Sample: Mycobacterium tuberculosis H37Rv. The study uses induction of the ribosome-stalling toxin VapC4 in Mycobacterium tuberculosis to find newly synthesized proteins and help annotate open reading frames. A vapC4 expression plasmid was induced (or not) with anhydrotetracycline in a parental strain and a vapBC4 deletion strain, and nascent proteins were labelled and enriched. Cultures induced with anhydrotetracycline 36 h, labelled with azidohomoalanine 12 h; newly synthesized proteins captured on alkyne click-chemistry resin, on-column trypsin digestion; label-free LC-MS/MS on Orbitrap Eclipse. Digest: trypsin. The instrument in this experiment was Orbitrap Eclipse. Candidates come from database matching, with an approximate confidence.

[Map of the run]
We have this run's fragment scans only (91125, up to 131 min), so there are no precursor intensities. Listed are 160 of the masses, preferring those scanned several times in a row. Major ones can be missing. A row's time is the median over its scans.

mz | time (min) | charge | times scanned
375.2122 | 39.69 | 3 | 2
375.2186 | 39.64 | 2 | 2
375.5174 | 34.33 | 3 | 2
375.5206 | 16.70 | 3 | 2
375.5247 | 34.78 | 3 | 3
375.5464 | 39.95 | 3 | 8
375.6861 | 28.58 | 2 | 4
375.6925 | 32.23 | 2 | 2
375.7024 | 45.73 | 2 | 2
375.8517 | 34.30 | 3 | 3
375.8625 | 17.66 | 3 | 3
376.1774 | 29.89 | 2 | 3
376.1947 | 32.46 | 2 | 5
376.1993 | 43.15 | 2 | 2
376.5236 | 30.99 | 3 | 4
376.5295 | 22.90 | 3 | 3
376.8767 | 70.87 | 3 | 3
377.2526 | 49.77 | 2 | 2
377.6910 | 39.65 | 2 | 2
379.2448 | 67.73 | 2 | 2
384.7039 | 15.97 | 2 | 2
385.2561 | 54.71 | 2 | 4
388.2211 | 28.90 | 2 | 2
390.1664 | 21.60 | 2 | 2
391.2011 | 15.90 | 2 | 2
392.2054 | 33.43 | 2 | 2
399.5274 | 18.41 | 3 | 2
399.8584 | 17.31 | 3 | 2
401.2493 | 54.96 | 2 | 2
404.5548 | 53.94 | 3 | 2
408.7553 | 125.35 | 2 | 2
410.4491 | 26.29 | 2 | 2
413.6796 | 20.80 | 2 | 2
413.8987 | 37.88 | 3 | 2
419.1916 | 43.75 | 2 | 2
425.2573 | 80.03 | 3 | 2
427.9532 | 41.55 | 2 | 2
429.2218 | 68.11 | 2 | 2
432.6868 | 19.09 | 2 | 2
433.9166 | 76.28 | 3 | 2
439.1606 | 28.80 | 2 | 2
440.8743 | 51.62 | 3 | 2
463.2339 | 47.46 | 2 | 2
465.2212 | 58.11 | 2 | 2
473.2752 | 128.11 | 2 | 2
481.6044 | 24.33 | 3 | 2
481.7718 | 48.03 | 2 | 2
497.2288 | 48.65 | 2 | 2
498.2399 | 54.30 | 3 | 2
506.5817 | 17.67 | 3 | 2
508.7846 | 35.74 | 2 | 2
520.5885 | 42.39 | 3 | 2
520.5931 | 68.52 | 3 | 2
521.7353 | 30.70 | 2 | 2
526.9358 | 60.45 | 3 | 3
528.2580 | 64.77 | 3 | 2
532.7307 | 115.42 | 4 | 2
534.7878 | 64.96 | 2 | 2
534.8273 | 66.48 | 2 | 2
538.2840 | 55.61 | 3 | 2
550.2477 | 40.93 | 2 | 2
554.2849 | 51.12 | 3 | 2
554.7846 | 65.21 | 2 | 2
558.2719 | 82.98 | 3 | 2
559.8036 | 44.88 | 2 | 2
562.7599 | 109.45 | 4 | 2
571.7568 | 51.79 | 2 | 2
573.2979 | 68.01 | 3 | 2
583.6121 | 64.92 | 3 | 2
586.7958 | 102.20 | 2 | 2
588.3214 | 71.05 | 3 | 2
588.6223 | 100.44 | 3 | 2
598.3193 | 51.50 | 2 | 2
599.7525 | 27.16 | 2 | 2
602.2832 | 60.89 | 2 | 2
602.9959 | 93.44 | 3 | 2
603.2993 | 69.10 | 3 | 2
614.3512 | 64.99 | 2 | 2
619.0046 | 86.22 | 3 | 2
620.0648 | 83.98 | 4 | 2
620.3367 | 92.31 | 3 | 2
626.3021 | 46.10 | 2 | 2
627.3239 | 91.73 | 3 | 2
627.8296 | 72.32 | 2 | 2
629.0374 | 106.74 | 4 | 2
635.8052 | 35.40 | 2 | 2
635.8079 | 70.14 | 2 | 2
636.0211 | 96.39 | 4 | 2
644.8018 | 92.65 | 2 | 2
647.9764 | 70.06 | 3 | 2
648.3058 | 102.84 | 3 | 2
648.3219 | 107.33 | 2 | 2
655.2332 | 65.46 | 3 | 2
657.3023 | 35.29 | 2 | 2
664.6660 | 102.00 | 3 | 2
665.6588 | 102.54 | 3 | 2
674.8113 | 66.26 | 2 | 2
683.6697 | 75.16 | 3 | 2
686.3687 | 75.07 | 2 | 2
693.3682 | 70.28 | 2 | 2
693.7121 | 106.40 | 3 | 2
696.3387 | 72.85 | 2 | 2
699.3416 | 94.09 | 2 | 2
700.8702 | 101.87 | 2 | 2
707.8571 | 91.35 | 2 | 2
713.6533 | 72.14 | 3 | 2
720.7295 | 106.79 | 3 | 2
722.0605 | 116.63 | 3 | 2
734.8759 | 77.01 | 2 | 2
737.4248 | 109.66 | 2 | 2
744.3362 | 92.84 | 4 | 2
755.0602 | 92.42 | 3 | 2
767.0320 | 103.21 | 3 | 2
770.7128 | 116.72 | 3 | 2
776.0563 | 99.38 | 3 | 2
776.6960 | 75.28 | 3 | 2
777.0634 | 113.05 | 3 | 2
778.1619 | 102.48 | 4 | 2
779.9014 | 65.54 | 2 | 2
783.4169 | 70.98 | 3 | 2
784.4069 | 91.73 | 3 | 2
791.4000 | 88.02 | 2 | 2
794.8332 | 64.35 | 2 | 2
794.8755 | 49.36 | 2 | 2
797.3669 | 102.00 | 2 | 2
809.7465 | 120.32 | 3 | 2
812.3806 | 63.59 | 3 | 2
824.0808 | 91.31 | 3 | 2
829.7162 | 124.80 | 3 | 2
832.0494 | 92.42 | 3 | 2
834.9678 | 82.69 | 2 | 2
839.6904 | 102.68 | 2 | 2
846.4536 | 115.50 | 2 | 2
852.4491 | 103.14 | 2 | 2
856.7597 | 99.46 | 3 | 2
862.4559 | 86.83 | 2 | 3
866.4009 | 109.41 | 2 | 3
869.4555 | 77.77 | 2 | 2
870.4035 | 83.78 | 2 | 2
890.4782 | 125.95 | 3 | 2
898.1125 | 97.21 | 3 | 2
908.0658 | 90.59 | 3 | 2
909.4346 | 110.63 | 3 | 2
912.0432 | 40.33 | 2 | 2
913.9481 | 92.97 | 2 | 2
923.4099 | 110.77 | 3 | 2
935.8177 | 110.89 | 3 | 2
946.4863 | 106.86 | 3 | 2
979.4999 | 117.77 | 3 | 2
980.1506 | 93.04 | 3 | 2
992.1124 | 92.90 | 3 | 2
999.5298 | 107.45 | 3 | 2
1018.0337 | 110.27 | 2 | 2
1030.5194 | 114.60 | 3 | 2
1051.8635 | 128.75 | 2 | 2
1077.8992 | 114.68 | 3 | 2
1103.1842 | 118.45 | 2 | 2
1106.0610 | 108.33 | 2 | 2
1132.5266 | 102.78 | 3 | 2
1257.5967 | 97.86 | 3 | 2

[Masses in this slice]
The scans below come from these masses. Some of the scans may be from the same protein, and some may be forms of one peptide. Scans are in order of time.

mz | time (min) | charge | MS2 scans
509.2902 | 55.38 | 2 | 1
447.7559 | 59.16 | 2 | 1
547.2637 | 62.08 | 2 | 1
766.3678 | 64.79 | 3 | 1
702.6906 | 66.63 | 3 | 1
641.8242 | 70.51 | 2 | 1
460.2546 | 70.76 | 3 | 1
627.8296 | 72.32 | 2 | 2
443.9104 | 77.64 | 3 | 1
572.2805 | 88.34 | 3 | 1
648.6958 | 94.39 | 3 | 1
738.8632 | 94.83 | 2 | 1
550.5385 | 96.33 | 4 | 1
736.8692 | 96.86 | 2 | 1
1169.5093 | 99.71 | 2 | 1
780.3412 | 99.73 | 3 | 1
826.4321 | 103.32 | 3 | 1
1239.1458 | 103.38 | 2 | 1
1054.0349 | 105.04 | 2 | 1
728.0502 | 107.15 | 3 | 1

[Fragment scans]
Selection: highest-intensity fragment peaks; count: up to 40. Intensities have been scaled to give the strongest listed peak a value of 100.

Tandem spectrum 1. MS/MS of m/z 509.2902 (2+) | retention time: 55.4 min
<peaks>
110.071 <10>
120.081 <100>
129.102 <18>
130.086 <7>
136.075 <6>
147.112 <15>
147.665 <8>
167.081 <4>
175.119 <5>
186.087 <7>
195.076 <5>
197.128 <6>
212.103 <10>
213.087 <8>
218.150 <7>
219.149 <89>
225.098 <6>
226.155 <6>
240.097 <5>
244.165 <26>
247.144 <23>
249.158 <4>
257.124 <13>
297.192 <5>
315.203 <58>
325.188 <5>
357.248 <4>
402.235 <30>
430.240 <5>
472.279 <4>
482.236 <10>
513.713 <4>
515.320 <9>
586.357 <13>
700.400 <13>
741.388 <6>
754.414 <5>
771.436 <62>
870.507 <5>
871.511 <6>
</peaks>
Match: FVANALSPAK - 99%
From: Transcription termination/antitermination protein NusA (nusA, P9WIV3)
Explained peaks:
y1	147.112
y2	218.150
y3	315.203
y4	402.235
y5	515.320
y6	586.357
y7	700.400
y8	771.436
y9	870.507
b2	247.144
y1-18	129.102
y1-17	130.086
y3-18	297.192
y5-18^2	249.158
y8-17	754.414
a2	219.149
internal AN	186.087
internal ANA	257.124
imm(F)	120.081
y9 M+1	871.511

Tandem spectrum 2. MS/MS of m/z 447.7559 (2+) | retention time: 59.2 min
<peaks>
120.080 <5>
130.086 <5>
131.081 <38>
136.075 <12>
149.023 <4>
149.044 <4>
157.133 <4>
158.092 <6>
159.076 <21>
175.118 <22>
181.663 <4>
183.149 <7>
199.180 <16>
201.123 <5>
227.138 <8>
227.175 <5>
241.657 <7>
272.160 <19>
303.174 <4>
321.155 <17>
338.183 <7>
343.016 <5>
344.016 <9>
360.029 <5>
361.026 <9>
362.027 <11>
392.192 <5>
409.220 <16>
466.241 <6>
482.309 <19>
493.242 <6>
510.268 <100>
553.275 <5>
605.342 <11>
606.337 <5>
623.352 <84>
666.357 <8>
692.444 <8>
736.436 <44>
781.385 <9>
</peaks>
Match: SALLTAYR - 99%
From: Transcription termination/antitermination protein NusA (nusA, P9WIV3)
Explained peaks:
y1	175.118
y2	338.183
y3	409.220
y4	510.268
y5	623.352
y6	736.436
b2	159.076
b3	272.160
y1-17	158.092
y2-17	321.155
y3-17	392.192
y4-17	493.242
y5-18	605.342
y5-18^2	303.174
a2	131.081
internal LL-28	199.180
internal LL	227.175
imm(Y)	136.075
Further peaks fit a co-eluting peptide: LDLSQYR/2 at m/z 447.74, with y3 466.241, y4 553.275, y5 666.357, y6 781.385

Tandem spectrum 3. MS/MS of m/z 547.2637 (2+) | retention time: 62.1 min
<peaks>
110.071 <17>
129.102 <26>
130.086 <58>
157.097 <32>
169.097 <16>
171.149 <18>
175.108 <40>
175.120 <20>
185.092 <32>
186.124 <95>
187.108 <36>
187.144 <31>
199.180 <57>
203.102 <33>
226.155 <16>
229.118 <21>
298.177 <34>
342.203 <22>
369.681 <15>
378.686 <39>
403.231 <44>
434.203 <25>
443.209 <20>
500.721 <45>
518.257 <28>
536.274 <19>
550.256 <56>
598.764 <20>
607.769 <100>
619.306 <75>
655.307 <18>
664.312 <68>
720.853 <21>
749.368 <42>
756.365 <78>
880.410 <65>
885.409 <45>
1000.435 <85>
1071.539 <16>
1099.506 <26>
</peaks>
Match: NVMSELSGEK - 60%
From: Transcription termination/antitermination protein NusA (nusA, P9WIV3), if the peptide is right
Explained peaks:
y7	749.368
y8	880.410
y1-18	129.102
y1-17	130.086
a2	186.124

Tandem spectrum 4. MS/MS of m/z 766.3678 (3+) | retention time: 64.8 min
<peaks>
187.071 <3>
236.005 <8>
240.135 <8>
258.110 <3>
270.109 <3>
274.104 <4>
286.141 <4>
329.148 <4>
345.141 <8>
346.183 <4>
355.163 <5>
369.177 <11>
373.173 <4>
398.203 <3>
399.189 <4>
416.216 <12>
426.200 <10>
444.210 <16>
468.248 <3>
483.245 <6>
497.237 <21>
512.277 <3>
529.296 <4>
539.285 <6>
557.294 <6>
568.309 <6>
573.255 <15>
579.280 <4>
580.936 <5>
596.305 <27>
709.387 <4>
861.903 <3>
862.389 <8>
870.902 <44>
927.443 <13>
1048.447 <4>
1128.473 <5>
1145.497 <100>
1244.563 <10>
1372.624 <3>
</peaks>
Match: ASEGVIPAAEQVPGESYEHGNR - 90%
From: Transcription termination/antitermination protein NusA (nusA, P9WIV3)
Explained peaks:
y3	346.183
y4	483.245
y7	862.389
y9	1048.447
y10	1145.497
y10^2	573.255
y11	1244.563
y12	1372.624
y16^2	870.902
y17^2	927.443
b4	345.141
b5	444.210
b6	557.294
y10-17	1128.473
y16-18^2	861.903
b3-18	270.109
b5-18	426.200
b6-18	539.285
a5	416.216
a6	529.296
internal EG	187.071
internal PAA	240.135
internal EQ	258.110
internal SEG	274.104
internal EGV	286.141
internal AEQ	329.148
internal PAAE	369.177
internal SEGV	373.173
internal PAAEQ	497.237
internal PAAEQV	596.305

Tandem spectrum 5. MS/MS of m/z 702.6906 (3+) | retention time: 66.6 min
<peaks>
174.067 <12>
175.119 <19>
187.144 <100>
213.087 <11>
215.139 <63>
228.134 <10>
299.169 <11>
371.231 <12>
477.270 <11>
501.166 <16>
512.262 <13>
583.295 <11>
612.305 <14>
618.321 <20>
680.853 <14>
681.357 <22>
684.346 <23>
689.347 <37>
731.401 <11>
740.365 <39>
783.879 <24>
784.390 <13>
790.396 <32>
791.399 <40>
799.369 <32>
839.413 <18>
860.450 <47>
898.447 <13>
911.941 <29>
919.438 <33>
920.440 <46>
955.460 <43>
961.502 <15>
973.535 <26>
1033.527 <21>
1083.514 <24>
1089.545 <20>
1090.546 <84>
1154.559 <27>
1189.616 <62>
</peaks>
Match: IGIGAQSPDIAQGVDTAHEAR - 99%
From: S-adenosylmethionine synthase (metK, P9WGV1)
Explained peaks:
y1	175.119
y4	512.262
y5	583.295
y6	684.346
y7	799.369
y8	898.447
y9	955.460
y10	1083.514
y11	1154.559
y14^2	740.365
y15^2	783.879
y18^2	911.941
b9	839.413
internal GIG	228.134
internal GIGA	299.169

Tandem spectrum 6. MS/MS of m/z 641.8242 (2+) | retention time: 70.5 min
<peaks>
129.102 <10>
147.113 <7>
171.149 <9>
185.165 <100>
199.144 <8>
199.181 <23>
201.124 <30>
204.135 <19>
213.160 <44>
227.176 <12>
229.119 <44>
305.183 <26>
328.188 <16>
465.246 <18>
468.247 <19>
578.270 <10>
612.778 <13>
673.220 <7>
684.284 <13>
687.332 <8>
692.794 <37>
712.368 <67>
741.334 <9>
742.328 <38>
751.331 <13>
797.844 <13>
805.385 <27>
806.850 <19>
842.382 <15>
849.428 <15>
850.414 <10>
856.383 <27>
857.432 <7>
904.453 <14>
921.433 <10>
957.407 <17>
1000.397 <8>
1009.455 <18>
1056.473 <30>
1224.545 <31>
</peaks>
Match: IIVDTYGGW[Dioxidation]AR - 35%
From: S-adenosylmethionine synthase (metK, P9WGV1), if the peptide is right
Explained peaks:
y5	578.270
y6	741.334
y7	842.382
y8	957.407
y9	1056.473
b2	227.176
a2	199.181

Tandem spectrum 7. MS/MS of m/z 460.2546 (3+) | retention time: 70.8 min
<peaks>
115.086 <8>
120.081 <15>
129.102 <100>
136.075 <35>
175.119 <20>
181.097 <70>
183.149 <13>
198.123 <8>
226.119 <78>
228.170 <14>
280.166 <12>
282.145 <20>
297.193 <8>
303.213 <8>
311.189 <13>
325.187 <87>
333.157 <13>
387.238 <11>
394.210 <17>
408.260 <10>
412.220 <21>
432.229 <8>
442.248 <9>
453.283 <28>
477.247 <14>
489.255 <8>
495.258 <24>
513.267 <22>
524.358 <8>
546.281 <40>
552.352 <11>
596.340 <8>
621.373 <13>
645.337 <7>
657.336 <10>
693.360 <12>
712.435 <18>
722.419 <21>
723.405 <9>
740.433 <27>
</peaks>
Match: KIIVDTYGGWAR - 90%
From: S-adenosylmethionine synthase (metK, P9WGV1)
Explained peaks:
y1	175.119
y3	432.229
y4	489.255
y5	546.281
imm(Y)	136.075

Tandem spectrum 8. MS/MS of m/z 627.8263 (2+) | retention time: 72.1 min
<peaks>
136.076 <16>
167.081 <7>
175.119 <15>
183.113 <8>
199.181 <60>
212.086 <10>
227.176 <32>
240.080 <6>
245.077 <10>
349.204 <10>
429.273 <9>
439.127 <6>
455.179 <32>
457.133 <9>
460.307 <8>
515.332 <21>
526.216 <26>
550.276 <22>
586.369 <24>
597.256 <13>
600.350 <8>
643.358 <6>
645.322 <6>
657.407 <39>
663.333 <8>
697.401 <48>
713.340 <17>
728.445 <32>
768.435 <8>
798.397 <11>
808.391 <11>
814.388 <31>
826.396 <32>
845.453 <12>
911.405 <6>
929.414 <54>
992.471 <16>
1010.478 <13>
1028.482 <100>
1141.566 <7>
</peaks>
Match: IIVDTYGGW[Trp->Kynurenin]AR - 85%
From: S-adenosylmethionine synthase (metK, P9WGV1)
Explained peaks:
y1	175.119
y5	550.276
y6	713.340
y7	814.388
y8	929.414
y9	1028.482
y10	1141.566
b2	227.176
y8-18	911.405
y9-18	1010.478
a2	199.181
imm(Y)	136.076

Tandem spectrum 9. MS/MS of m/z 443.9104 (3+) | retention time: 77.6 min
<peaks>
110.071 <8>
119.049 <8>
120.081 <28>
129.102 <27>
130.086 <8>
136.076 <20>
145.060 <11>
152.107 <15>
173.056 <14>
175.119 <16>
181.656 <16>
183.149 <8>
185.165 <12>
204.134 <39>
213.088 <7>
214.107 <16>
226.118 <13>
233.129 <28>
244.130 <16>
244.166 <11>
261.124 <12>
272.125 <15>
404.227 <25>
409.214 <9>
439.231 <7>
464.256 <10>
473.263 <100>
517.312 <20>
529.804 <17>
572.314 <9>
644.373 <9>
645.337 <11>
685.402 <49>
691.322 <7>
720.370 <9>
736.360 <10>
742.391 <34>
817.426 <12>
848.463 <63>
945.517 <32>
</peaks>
Match: N[Deamidated]GVLPYLRPDGK - 98%
From: S-adenosylmethionine synthase (metK, P9WGV1)
Explained peaks:
y2	204.134
y5	572.314
y6	685.402
y7	848.463
y8	945.517
y8^2	473.263
y9^2	529.804
b2	173.056
b3	272.125
y1-18	129.102
y1-17	130.086
a2	145.060
a3	244.130
internal PD	213.088
internal PY-28	233.129
internal PY	261.124
internal PYLRPD	742.391
imm(Y)	136.076

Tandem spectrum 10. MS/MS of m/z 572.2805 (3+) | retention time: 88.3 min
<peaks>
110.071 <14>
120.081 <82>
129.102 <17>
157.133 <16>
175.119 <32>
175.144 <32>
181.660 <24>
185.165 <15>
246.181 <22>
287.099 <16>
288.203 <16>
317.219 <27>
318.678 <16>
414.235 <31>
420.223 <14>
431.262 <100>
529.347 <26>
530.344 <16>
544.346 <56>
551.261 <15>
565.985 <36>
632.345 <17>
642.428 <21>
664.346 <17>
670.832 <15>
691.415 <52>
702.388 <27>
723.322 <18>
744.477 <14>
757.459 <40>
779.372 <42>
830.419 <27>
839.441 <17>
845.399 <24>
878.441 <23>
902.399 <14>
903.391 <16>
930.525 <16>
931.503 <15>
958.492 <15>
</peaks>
Match: M[Oxidation]NIDMAALHAIEVDR - 55% / MNIDM[Oxidation]AALHAIEVDR - 35%
From: Transcription termination/antitermination protein NusA (nusA, P9WIV3)
Explained peaks for the leading candidate:
y1	175.119
y6	702.388
y7	839.441
y7^2	420.223
y12^2	670.832
imm(H)	110.071

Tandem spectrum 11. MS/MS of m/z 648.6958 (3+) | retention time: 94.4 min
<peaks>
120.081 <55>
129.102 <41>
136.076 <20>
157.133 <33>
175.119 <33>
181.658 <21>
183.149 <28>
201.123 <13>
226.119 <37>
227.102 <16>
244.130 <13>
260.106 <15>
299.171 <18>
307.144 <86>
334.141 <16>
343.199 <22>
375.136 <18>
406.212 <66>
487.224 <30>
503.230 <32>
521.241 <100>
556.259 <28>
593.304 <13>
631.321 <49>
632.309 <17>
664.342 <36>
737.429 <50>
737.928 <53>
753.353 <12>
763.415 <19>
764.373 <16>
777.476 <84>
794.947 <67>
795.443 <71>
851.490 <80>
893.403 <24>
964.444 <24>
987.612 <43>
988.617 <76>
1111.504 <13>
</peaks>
Match: AINATPELM[Oxidation]PLPIALAHR - 85%
From: S-adenosylmethionine synthase (metK, P9WGV1)
Explained peaks:
y1	175.119
y7	777.476
y9	987.612
b3	299.171
a2	157.133

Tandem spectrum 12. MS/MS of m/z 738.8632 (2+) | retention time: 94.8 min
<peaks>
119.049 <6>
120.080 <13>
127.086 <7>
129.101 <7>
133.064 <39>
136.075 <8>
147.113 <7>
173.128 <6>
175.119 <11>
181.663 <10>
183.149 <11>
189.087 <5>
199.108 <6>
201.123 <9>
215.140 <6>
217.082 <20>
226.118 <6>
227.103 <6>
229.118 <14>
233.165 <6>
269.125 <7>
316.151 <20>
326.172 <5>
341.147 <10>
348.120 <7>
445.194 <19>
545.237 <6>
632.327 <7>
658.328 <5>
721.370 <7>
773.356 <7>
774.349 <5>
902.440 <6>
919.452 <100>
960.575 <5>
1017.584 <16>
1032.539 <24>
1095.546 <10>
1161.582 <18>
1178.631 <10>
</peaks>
Match: TDVELPW[Trp->Kynurenin]EQLDK - 85%
From: S-adenosylmethionine synthase (metK, P9WGV1)
Explained peaks:
y1	147.113
y5	632.327
y7	919.452
y8	1032.539
y9	1161.582
b2	217.082
b3	316.151
b4	445.194
y1-18	129.101
a2	189.087
internal VE-28	201.123
internal VE	229.118
internal PW[Trp->Kynurenin]EQ	545.237

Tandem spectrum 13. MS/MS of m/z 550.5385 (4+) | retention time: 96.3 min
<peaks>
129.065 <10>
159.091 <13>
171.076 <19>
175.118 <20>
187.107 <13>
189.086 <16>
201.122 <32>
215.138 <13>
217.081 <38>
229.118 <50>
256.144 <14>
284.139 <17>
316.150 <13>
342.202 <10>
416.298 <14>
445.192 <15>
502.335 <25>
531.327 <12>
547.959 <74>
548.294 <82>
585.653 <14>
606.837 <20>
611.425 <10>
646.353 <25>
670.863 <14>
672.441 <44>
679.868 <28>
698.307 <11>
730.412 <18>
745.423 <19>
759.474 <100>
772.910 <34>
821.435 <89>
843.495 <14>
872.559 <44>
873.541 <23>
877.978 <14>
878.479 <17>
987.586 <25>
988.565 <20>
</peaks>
Relative to scan 12, the neutral mass is about 722.41 Da heavier. Shared peaks include that scan's b2, b3 and b4.
Match: TDVELPWEQLDKVDDLKR - 99%
From: S-adenosylmethionine synthase (metK, P9WGV1)
Explained peaks:
y1	175.118
y3	416.298
y4	531.327
y5	646.353
y6	745.423
y11^2	679.868
y12^2	772.910
y13^2	821.435
y13^3	547.959
y14^2	877.978
y14^3	585.653
b2	217.081
b3	316.150
b4	445.192
y10-17^2	606.837
y11-18^2	670.863
a2	189.086
internal PW-28	256.144
internal PW	284.139
imm(W)	159.091
y13^3 M+1	548.294
y14^2 M+1	878.479
Further peaks fit a co-eluting peptide: LDISGILITR/2 at m/z 550.84, with b2 229.118, b3 342.202, y4 502.335, y6 672.441, y7 759.474, y8 872.559, y9 987.586

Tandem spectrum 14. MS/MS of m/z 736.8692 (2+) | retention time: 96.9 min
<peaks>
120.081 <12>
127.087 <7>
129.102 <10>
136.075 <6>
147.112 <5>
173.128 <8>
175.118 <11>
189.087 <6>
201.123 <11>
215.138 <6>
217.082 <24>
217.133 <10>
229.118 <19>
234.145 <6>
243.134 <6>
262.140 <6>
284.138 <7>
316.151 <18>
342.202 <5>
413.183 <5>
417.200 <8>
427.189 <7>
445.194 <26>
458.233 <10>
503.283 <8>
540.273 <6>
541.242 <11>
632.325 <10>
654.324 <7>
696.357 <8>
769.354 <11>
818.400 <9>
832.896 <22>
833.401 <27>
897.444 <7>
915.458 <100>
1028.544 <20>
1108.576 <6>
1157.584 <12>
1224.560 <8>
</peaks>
Relative to scan 12, this peptide measures about 3.99 Da lighter. Shared peaks include that scan's b2, b3, b4, y1 and y5. Moved by the same mass: scan 12's y7 to 915.458, y8 to 1028.544, y9 to 1157.584.
Match: TDVELPWEQLDK - 99%
From: S-adenosylmethionine synthase (metK, P9WGV1)
Explained peaks:
y1	147.112
y2	262.140
y4	503.283
y5	632.325
y6	818.400
y7	915.458
y7^2	458.233
y8	1028.544
y9	1157.584
b2	217.082
b3	316.151
b4	445.194
y1-18	129.102
y7-18	897.444
a2	189.087
a4	417.200
internal VE-28	201.123
internal EL-28	215.138
internal VE	229.118
internal EL	243.134
internal PW	284.138
internal VEL	342.202
internal PWE	413.183
internal PWEQ	541.242
internal PWEQL	654.324
internal PWEQLD	769.354

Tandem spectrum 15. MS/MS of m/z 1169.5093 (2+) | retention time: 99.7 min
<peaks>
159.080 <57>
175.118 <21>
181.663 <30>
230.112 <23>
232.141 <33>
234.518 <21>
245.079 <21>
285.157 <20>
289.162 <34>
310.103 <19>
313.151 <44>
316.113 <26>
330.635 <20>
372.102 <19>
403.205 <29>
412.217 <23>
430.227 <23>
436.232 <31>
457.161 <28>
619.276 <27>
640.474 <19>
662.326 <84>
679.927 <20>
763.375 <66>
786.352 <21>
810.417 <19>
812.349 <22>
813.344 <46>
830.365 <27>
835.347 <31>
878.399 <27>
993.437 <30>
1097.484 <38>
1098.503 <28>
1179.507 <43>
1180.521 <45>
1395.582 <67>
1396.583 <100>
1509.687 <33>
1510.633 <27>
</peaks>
Match: ETDEAGNLISEWDDTPEGFGR - 99%
From: Transcription termination/antitermination protein NusA (nusA, P9WIV3)
Explained peaks:
y1	175.118
y2	232.141
y4	436.232
y6	662.326
y7	763.375
y8	878.399
y9	993.437
y10	1179.507
y12	1395.582
b4-18	457.161
b8-18	812.349
internal GNL	285.157
internal DEA	316.113
y10 M+1	1180.521
y12 M+1	1396.583
Further peaks fit a co-eluting peptide: TQTVLPFTGLNDPDGVAVDNSGNVYVTDTDNNR/3 at m/z 1170.22, with b2 230.112, y2 289.162, y3 403.205, b4 430.227, y5 619.276, y9 1097.484

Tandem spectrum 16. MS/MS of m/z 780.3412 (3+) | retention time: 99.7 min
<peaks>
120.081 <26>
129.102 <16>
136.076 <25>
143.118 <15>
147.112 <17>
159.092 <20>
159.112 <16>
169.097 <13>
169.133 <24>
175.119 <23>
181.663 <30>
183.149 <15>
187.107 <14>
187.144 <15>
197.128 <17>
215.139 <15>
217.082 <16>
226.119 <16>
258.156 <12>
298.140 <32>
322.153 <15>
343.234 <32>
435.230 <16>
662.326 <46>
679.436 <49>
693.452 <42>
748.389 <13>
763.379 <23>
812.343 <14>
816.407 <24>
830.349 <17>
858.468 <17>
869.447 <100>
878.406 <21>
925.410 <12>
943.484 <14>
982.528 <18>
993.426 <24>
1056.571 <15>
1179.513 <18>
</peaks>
Match: ETDEAGNLISEWDDTPEGFGR picked at isotope +1 - 90%
From: Transcription termination/antitermination protein NusA (nusA, P9WIV3)
Explained peaks:
y1	175.119
y6	662.326
y7	763.379
y8	878.406
y9	993.426
y10	1179.513
b8	830.349
b8-18	812.343
b9-18	925.410
imm(F)	120.081
imm(W)	159.092

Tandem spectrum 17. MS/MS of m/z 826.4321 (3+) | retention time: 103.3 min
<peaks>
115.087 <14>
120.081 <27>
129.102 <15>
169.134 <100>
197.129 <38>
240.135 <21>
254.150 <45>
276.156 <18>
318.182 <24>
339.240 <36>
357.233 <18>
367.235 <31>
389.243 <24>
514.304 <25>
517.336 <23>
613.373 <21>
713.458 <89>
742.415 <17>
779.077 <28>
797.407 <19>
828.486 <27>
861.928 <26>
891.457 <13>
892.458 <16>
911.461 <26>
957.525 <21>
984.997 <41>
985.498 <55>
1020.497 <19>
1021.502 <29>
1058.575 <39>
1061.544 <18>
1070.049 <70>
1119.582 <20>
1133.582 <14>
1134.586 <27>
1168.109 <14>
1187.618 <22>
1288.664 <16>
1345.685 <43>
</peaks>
Match: AAPVGLFVETFGTETEDPVKIEK - 99%
From: S-adenosylmethionine synthase (metK, P9WGV1)
Explained peaks:
y2	276.156
y3	389.243
y4	517.336
y6	713.458
y6^2	357.233
y7	828.486
y8	957.525
y9	1058.575
y10	1187.618
y11	1288.664
y12	1345.685
y14^2	797.407
y15^2	861.928
y16^2	911.461
y17^2	984.997
y19^2	1070.049
y20^2	1119.582
y21^2	1168.109
y21^3	779.077
b3	240.135
y1-18	129.102
y19-17^2	1061.544
a2	115.087
internal PV-28	169.134
internal PV	197.129
internal PVG	254.150
internal GLF	318.182
internal PVGL	367.235
internal PVGLF	514.304
internal PVGLFV	613.373
imm(F)	120.081
y17^2 M+1	985.498

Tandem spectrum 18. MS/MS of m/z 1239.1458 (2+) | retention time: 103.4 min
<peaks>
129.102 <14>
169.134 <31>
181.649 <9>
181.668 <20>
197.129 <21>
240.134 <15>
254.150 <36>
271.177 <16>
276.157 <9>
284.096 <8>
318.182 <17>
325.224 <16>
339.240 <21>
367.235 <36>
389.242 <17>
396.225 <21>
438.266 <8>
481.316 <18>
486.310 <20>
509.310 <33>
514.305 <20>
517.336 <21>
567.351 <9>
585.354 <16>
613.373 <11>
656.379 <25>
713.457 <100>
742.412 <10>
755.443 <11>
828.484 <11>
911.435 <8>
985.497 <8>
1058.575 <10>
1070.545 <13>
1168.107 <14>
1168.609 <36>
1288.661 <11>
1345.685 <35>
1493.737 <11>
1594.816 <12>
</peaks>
The same neutral mass as scan 17, at another charge and at about the same time. Shared peaks include that scan's y3, y4, y6, y7, y9, y11, y12 and y21^2.
Match: AAPVGLFVETFGTETEDPVKIEK - 99%
From: S-adenosylmethionine synthase (metK, P9WGV1)
Explained peaks:
y2	276.157
y3	389.242
y4	517.336
y6	713.457
y7	828.484
y9	1058.575
y11	1288.661
y12	1345.685
y21^2	1168.107
b3	240.134
b5	396.225
b6	509.310
b7	656.379
b8	755.443
y1-18	129.102
a6	481.316
internal PV-28	169.134
internal PV	197.129
internal PVG	254.150
internal GLF	318.182
internal PVK	325.224
internal PVGL	367.235
internal PVGLF	514.305
internal PVKIE	567.351
internal PVGLFV	613.373
y21^2 M+1	1168.609

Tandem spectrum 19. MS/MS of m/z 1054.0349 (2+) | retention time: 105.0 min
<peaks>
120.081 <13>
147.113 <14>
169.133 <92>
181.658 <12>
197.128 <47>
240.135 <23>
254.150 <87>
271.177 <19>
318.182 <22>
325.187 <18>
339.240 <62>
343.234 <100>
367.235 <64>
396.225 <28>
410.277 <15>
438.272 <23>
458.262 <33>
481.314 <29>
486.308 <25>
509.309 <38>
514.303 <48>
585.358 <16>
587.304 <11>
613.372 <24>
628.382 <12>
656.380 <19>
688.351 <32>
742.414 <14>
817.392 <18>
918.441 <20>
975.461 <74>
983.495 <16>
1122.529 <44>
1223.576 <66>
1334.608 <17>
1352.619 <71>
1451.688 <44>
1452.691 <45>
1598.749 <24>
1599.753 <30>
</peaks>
Compared with scan 17, the neutral mass is about 370.22 Da lighter. The peaks in common include that scan's b3. Shifted by that mass: that scan's y4 to 147.113 (y1 here), y6 to 343.234 (y3 here), y7 to 458.262 (y4 here), y8 to 587.304 (y5 here), y9 to 688.351 (y6 here).
Match: AAPVGLFVETFGTETEDPVK - 99%
From: S-adenosylmethionine synthase (metK, P9WGV1)
Explained peaks:
y1	147.113
y3	343.234
y4	458.262
y5	587.304
y6	688.351
y7	817.392
y8	918.441
y9	975.461
y10	1122.529
y11	1223.576
y12	1352.619
y13	1451.688
y14	1598.749
b3	240.135
b5	396.225
b6	509.309
b7	656.380
y12-18	1334.608
a6	481.314
a7	628.382
internal PV-28	169.133
internal PV	197.128
internal PVG	254.150
internal GLF	318.182
internal APVG	325.187
internal PVGL	367.235
internal PVGLF	514.303
internal PVGLFV	613.372
imm(F)	120.081
y13 M+1	1452.691
y14 M+1	1599.753

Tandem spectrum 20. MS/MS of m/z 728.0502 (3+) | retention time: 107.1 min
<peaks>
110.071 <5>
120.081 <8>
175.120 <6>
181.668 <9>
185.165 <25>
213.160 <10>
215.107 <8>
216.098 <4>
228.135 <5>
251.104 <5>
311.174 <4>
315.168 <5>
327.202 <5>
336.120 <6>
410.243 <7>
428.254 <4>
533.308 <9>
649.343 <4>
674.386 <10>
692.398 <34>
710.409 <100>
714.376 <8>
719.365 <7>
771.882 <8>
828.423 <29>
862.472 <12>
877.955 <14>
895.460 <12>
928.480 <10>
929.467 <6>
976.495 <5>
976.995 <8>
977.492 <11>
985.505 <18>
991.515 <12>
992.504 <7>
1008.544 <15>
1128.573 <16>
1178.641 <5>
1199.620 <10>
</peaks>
Match: VLNTVLDDLAHETLDASTVR - 99%
From: S-adenosylmethionine synthase (metK, P9WGV1)
Explained peaks:
y1	175.120
y5	533.308
y8	862.472
y9	991.515
y10	1128.573
y11	1199.620
y13^2	714.376
y14^2	771.882
y15^2	828.423
y16^2	877.955
y17^2	928.480
y18^2	985.505
b2	213.160
b3	327.202
b4	428.254
y18-18^2	976.495
y18-17^2	976.995
b4-18	410.243
b17-18^2	895.460
a2	185.165
internal NT	216.098
internal LN	228.135
internal NTV	315.168
imm(H)	110.071
y18-17^2 M+1	977.492

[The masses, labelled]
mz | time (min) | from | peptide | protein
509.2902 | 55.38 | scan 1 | FVANALSPAK | nusA
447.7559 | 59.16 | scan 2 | SALLTAYR | nusA
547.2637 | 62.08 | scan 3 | NVMSELSGEK (uncertain) | nusA, if the peptide is right
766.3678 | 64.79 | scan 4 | ASEGVIPAAEQVPGESYEHGNR | nusA
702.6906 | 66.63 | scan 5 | IGIGAQSPDIAQGVDTAHEAR | metK
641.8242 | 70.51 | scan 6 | IIVDTYGGW[Dioxidation]AR (only a guess) | metK, if the peptide is right
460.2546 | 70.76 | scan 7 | KIIVDTYGGWAR | metK
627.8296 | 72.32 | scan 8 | IIVDTYGGW[Trp->Kynurenin]AR | metK
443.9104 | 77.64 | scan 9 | N[Deamidated]GVLPYLRPDGK | metK
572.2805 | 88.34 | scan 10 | M[Oxidation]NIDMAALHAIEVDR (site uncertain) | nusA
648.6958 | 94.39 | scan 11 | AINATPELM[Oxidation]PLPIALAHR | metK
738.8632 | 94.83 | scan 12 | TDVELPW[Trp->Kynurenin]EQLDK | metK
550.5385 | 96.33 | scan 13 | TDVELPWEQLDKVDDLKR | metK
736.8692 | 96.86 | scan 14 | TDVELPWEQLDK | metK
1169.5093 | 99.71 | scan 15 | ETDEAGNLISEWDDTPEGFGR | nusA
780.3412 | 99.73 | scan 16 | ETDEAGNLISEWDDTPEGFGR picked at isotope +1 | nusA
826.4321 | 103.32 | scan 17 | AAPVGLFVETFGTETEDPVKIEK | metK
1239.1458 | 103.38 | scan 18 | AAPVGLFVETFGTETEDPVKIEK | metK
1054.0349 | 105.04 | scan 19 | AAPVGLFVETFGTETEDPVK | metK
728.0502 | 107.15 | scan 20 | VLNTVLDDLAHETLDASTVR | metK

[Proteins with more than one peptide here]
- Scans 1, 2, 4, 10, 15 and 16: 5 peptides of Transcription termination/antitermination protein NusA (nusA, P9WIV3). These scans cover residues 1-15, 28-35, 61-81, 141-162 and 267-276 of its 347 residues. Scan 3 may belong here too.
- Scans 5, 7, 8, 9, 11, 12, 13, 14, 17, 18, 19 and 20: 10 peptides of S-adenosylmethionine synthase (metK, P9WGV1). These scans cover residues 99-119, 142-159, 170-181, 223-242, 266-277, 326-348 and 384-401 of its 403 residues. Scan 6 may belong here too.